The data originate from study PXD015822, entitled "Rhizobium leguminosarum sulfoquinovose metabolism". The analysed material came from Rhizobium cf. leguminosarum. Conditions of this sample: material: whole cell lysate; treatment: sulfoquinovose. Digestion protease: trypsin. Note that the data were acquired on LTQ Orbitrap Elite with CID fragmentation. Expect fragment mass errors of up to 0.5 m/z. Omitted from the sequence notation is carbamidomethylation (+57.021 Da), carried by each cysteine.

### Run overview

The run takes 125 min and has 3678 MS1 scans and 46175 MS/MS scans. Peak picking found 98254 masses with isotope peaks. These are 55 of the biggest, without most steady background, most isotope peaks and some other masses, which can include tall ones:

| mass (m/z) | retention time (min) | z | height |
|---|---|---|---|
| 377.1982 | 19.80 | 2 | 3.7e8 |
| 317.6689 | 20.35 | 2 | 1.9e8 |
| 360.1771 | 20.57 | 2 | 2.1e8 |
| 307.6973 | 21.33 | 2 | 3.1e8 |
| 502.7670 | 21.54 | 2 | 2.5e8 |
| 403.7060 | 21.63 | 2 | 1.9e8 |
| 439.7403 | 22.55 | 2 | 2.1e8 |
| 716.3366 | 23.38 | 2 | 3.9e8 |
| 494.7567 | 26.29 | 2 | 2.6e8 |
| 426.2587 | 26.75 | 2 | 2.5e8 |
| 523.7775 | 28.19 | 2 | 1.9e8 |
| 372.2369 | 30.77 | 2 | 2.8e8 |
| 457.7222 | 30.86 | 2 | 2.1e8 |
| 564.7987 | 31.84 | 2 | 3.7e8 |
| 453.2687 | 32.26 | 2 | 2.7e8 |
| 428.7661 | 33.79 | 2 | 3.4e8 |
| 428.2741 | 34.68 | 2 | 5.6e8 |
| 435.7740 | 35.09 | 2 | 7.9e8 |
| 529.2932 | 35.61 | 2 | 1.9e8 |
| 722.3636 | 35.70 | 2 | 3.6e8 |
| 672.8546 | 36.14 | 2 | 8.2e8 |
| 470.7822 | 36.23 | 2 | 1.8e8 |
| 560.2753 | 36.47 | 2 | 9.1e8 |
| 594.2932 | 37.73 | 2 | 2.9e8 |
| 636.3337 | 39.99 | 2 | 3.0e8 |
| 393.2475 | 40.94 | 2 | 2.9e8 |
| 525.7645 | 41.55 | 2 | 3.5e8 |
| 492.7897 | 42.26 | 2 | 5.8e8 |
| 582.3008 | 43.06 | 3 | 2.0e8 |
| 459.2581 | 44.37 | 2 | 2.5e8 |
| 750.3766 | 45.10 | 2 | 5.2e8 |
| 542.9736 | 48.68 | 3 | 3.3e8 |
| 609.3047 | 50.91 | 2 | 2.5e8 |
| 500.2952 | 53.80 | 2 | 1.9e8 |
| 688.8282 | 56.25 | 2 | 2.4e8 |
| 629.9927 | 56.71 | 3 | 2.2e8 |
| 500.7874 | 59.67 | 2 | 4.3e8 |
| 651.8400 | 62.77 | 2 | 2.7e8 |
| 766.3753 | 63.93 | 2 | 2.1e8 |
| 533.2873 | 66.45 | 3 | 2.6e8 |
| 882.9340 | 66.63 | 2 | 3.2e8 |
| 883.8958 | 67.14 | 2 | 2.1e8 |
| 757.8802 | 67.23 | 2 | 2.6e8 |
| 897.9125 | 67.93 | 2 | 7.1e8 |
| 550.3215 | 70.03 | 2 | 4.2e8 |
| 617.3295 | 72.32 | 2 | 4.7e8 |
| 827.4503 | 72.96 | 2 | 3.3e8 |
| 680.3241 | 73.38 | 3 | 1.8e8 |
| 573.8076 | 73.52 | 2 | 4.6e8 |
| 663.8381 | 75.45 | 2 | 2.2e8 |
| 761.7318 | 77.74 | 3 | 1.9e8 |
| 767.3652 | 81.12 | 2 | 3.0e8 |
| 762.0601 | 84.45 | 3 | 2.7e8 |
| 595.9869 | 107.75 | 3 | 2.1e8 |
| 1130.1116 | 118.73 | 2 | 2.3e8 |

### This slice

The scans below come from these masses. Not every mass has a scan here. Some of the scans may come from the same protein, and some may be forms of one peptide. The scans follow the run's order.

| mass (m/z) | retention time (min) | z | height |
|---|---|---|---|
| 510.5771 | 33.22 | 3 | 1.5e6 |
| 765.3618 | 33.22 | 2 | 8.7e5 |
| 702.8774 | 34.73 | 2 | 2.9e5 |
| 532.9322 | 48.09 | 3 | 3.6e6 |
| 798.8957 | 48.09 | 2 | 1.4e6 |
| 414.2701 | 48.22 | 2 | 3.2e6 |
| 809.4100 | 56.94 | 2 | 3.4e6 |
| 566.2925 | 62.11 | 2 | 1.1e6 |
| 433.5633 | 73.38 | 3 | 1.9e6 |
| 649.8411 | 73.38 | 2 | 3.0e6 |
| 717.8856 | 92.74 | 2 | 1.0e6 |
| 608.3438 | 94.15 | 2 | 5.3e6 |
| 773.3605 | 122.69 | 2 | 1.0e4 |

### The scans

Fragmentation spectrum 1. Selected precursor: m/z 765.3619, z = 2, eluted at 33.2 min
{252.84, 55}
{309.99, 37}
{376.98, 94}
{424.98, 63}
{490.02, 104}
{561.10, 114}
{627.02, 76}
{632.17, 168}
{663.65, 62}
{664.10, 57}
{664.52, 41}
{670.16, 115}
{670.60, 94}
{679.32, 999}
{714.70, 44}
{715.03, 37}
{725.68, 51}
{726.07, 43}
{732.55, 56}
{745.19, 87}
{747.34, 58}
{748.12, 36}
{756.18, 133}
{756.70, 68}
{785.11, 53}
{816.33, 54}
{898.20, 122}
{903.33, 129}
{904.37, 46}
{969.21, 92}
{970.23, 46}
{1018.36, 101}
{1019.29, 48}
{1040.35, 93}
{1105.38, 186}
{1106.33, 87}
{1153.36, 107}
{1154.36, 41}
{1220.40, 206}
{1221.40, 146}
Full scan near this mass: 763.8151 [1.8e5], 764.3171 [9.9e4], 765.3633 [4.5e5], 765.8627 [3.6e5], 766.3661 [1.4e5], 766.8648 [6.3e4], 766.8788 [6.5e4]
Shortlist:
* TAHDSDSALAAISDR, 99%
Source protein: C4-dicarboxylate transport transcriptional regulatory protein DctD (EHI47_04225, A0A444IAE1, Rhizobium leguminosarum)
Fragment matches: 679.32 -> y(13)^2+, 1220.40 -> y(12), 1105.38 -> y(11), 632.17 -> y(6), 1221.40 -> y(12) M+1, 756.18 -> parent-18^2+, 903.33 -> y(9), 898.20 -> b(9), 670.16 -> y(13)-18^2+, 561.10 -> y(5), 1153.36 -> b(12), 490.02 -> y(4), 1018.36 -> y(10), 376.98 -> y(3), 1040.35 -> b(11), 969.21 -> b(10), 745.19 -> y(7), 1106.33 -> y(11) M+1, 627.02 -> b(6), 424.98 -> b(4), 816.33 -> y(8), 785.11 -> b(8), 1019.29 -> y(10) M+1, 904.37 -> y(9) M+1, 970.23 -> b(10) M+1, 714.70 -> y(14)^2+, 1154.36 -> b(12) M+1, 309.99 -> b(3)

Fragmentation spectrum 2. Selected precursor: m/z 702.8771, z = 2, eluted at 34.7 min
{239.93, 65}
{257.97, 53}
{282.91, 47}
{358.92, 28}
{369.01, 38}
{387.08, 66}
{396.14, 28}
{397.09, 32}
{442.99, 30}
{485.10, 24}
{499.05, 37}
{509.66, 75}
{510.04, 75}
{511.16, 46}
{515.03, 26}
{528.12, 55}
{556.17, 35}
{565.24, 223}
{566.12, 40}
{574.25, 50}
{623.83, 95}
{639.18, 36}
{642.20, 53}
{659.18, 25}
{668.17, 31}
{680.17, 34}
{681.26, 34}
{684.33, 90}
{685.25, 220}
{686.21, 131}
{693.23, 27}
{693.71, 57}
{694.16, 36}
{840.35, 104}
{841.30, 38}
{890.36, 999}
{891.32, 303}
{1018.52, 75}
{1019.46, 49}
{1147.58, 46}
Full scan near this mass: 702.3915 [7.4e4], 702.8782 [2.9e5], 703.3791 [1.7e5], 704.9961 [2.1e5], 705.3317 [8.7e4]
Shortlist: unknown

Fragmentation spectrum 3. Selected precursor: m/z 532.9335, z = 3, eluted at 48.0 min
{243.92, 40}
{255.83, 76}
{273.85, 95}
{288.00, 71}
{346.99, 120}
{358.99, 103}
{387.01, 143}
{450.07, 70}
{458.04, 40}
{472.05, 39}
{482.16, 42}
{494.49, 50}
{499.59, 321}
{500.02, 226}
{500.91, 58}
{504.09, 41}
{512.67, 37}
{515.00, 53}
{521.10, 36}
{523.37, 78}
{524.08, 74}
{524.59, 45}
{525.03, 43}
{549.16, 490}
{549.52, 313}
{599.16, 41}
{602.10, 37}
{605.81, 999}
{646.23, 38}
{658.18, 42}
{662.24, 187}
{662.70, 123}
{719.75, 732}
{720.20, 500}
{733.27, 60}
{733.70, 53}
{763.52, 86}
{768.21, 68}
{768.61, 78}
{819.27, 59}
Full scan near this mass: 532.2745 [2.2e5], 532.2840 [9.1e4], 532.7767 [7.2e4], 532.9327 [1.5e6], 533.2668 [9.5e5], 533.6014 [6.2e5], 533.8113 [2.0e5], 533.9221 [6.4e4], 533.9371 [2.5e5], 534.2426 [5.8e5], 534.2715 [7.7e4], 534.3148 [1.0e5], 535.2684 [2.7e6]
Shortlist:
* ASDILVVDDEHDIR, 99%
Source protein: C4-dicarboxylate transport transcriptional regulatory protein DctD (EHI47_04225, A0A444IAE1, Rhizobium leguminosarum)
Fragment matches: 605.81 -> y(10)^2+, 719.75 -> y(12)^2+, 549.16 -> y(9)^2+, 499.59 -> y(8)^2+, 500.02 -> b(5), 662.24 -> y(11)^2+, 387.01 -> b(4), 358.99 -> a(4), 273.85 -> b(3), 763.52 -> y(13)^2+, 255.83 -> b(3)-18, 288.00 -> y(2), 450.07 -> y(7)^2+, 500.91 -> b(5) M+1, 482.16 -> b(5)-18, 599.16 -> b(6)

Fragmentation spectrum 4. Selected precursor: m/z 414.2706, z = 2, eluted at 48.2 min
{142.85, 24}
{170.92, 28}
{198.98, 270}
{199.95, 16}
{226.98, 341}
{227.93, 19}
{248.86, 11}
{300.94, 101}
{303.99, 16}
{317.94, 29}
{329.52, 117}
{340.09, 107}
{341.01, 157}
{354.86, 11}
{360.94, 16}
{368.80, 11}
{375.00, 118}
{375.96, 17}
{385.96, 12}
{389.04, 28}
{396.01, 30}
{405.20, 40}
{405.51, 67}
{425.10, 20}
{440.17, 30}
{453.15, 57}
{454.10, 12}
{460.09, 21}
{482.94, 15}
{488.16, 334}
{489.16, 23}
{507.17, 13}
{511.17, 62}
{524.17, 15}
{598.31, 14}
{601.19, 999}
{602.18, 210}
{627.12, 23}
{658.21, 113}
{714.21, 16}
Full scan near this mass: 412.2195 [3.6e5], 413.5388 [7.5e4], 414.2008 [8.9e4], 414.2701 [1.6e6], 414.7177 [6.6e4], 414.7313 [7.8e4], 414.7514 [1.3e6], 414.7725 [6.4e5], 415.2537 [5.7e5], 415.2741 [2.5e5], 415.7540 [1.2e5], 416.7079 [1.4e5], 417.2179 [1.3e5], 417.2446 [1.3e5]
Shortlist:
* LILIAER, 95%
Source protein: C4-dicarboxylate transport transcriptional regulatory protein DctD (EHI47_04225, A0A444IAE1, Rhizobium leguminosarum)
Fragment matches: 601.19 -> y(5), 226.98 -> b(2), 488.16 -> y(4), 198.98 -> a(2), 602.18 -> y(5) M+1, 375.00 -> y(3), 340.09 -> b(3), 300.94 -> y(5)^2+, 453.15 -> b(4), 405.20 -> parent-18^2+, 489.16 -> y(4) M+1, 425.10 -> a(4), 375.96 -> y(3) M+1, 303.99 -> y(2), 454.10 -> b(4) M+1

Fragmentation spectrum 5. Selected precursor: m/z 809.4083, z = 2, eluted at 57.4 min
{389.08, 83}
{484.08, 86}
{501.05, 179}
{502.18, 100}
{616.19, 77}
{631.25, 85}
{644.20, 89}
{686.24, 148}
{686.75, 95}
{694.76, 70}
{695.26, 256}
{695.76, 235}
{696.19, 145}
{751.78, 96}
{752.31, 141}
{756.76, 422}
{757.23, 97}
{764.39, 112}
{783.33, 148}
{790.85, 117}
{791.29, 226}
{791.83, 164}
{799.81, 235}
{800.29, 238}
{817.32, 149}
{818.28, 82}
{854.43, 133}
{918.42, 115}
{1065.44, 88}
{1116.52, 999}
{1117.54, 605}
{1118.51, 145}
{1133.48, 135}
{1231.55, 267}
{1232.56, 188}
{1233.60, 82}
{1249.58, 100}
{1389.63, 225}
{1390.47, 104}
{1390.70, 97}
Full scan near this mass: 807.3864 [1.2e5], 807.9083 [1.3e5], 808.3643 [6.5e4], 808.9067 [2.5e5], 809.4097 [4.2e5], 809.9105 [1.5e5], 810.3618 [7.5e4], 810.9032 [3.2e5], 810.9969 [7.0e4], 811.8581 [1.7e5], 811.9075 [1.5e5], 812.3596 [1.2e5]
Shortlist: unassigned

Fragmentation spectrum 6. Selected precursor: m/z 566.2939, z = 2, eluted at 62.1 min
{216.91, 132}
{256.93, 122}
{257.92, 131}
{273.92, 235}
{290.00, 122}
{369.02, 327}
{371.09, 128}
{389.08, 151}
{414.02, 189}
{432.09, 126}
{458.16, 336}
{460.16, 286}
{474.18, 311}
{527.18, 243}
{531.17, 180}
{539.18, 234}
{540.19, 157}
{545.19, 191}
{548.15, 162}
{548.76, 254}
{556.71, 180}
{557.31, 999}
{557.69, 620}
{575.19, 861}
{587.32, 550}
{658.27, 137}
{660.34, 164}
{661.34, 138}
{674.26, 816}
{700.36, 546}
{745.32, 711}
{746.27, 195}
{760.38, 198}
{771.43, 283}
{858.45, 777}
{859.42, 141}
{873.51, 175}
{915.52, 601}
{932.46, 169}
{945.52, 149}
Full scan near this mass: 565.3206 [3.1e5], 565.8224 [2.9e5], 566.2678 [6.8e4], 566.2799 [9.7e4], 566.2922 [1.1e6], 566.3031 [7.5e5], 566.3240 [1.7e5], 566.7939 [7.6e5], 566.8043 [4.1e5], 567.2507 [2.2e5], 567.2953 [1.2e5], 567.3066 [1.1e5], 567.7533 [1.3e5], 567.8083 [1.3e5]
Shortlist:
* ATWLDLQER, 45%
* DAATIDRDVR, 15%
Fragment matches for the leading candidate: 557.31 -> parent-18^2+, 587.32 -> b(5), 700.36 -> b(6), 545.19 -> y(4), 660.34 -> y(5), 432.09 -> y(3)

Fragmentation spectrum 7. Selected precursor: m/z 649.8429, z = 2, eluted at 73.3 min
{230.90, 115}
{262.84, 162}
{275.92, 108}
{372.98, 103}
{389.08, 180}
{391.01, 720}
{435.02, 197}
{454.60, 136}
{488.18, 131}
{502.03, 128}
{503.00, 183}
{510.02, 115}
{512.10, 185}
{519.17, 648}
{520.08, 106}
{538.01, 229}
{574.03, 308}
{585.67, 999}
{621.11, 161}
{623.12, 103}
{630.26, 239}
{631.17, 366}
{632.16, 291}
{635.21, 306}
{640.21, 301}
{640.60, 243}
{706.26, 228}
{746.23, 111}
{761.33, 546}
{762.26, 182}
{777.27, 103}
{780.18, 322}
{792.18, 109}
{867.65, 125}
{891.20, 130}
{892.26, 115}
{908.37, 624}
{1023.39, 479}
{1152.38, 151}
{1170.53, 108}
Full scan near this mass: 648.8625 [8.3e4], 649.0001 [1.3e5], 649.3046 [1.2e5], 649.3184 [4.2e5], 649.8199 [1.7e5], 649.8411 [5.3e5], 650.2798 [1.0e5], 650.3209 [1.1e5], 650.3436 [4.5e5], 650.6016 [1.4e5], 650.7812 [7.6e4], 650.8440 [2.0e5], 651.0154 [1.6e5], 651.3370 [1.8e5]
Shortlist:
* GAFDFIEKPFK, 99%
Source protein: C4-dicarboxylate transport transcriptional regulatory protein DctD (EHI47_04225, A0A444IAE1, Rhizobium leguminosarum)
Fragment matches: 585.67 -> y(9)^2+, 391.01 -> b(4) or y(3), 519.17 -> y(4), 908.37 -> y(7), 761.33 -> y(6), 1023.39 -> y(8), 631.17 -> y(5)-17, 780.18 -> b(7), 640.60 -> parent-18^2+, 630.26 -> y(5)-18, 538.01 -> b(5), 512.10 -> y(8)^2+, 762.26 -> y(6) M+1, 621.11 -> y(10)^2+, 1152.38 -> b(10), 454.60 -> y(7)^2+ or b(8)^2+, 275.92 -> b(3), 1170.53 -> y(9), 623.12 -> a(6), 372.98 -> b(4)-18

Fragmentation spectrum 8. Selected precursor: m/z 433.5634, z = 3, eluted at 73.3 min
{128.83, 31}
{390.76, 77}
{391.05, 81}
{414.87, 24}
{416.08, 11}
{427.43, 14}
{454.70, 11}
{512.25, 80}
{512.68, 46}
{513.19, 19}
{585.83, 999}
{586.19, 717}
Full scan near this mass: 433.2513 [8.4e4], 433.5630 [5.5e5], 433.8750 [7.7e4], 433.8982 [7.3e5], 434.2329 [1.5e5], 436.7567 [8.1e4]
Shortlist:
* GAFDFIEKPFK, 90%
Source protein: C4-dicarboxylate transport transcriptional regulatory protein DctD (EHI47_04225, A0A444IAE1, Rhizobium leguminosarum)
Fragment matches: 585.83 -> y(9)^2+, 391.05 -> y(3) or b(4), 512.25 -> y(8)^2+, 128.83 -> b(2)

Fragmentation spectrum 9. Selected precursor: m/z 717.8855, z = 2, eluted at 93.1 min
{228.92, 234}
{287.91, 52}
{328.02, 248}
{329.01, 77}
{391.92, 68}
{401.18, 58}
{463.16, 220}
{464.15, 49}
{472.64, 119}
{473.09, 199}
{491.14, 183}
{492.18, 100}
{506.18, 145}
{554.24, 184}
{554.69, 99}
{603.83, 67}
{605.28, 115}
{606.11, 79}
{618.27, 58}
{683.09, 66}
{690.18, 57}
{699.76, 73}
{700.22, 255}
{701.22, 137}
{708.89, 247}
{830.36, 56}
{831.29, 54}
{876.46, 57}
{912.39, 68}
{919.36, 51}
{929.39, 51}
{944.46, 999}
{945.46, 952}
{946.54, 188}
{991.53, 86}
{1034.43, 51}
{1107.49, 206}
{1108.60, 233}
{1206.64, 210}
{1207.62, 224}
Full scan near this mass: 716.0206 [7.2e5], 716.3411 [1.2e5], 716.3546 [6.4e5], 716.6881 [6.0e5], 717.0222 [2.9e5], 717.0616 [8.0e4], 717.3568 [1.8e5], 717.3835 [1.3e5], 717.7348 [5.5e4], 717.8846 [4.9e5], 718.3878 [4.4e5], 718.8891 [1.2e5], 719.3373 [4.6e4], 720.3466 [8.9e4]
Shortlist: not identified

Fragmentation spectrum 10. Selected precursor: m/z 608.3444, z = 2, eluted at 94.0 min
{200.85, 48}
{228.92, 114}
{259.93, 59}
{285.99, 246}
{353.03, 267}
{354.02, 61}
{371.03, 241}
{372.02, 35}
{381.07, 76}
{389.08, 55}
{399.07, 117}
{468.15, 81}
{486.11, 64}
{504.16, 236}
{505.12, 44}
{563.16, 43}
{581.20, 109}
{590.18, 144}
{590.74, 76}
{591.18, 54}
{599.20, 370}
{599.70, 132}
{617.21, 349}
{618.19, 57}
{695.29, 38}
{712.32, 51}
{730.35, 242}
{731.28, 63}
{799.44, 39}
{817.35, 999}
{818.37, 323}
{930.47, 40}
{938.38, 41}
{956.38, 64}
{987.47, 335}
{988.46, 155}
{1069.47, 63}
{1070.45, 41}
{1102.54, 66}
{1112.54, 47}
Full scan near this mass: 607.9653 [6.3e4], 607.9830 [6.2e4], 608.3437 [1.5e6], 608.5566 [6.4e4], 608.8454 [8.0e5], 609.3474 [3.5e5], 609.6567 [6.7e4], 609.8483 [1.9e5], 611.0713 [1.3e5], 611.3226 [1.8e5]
Shortlist:
* LDGLSLLDEIK, 99%
Source protein: C4-dicarboxylate transport transcriptional regulatory protein DctD (EHI47_04225, A0A444IAE1, Rhizobium leguminosarum)
Fragment matches: 817.35 -> y(7), 617.21 -> y(5), 987.47 -> y(9), 818.37 -> y(7) M+1, 285.99 -> b(3), 730.35 -> y(6), 371.03 -> a(4) or y(3)-18, 504.16 -> y(4), 988.46 -> y(9) M+1, 399.07 -> b(4), 228.92 -> b(2), 581.20 -> b(6)-18, 468.15 -> b(5)-18, 381.07 -> b(4)-18, 1102.54 -> y(10), 956.38 -> b(9), 731.28 -> y(6) M+1, 1069.47 -> b(10), 618.19 -> y(5) M+1, 389.08 -> y(3), 505.12 -> y(4) M+1, 938.38 -> b(9)-18, 1070.45 -> b(10) M+1, 930.47 -> y(8), 695.29 -> b(7)-17

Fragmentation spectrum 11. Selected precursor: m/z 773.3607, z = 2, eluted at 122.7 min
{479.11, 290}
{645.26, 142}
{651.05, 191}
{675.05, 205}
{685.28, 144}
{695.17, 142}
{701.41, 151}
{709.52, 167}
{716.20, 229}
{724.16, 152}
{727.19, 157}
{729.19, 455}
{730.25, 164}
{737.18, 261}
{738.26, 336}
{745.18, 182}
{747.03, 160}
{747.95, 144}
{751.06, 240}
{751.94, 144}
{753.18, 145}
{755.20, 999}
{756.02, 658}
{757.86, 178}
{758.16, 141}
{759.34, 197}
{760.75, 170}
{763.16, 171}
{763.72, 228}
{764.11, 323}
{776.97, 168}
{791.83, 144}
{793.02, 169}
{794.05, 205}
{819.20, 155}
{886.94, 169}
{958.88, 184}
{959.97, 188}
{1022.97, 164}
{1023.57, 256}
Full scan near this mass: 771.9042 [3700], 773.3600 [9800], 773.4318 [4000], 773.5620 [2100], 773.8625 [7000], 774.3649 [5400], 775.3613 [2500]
Shortlist: no reliable match

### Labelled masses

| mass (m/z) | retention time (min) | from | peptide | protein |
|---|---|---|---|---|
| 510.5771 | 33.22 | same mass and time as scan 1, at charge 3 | TAHDSDSALAAISDR | C4-dicarboxylate transport transcriptional regulatory protein DctD (A0A444IAE1) |
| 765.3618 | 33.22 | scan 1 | TAHDSDSALAAISDR | C4-dicarboxylate transport transcriptional regulatory protein DctD (A0A444IAE1) |
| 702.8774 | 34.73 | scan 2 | unknown | - |
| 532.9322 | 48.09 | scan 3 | ASDILVVDDEHDIR | C4-dicarboxylate transport transcriptional regulatory protein DctD (A0A444IAE1) |
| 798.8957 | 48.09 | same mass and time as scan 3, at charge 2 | ASDILVVDDEHDIR | C4-dicarboxylate transport transcriptional regulatory protein DctD (A0A444IAE1) |
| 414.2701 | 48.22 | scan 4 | LILIAER | C4-dicarboxylate transport transcriptional regulatory protein DctD (A0A444IAE1) |
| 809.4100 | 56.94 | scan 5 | unknown | - |
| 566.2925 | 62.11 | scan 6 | ATWLDLQER (only a guess) | - |
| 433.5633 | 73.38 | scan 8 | GAFDFIEKPFK | C4-dicarboxylate transport transcriptional regulatory protein DctD (A0A444IAE1) |
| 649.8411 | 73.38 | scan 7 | GAFDFIEKPFK | C4-dicarboxylate transport transcriptional regulatory protein DctD (A0A444IAE1) |
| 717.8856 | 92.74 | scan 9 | unknown | - |
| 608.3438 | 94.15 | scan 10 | LDGLSLLDEIK | C4-dicarboxylate transport transcriptional regulatory protein DctD (A0A444IAE1) |
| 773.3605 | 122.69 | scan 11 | unknown | - |

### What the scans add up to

- Scans 1, 3, 4, 7, 8 and 10: 5 peptides of C4-dicarboxylate transport transcriptional regulatory protein DctD (EHI47_04225, A0A444IAE1, Rhizobium leguminosarum). These scans cover residues 2-15, 31-45, 61-71, 98-108 and 112-118 of its 454 residues.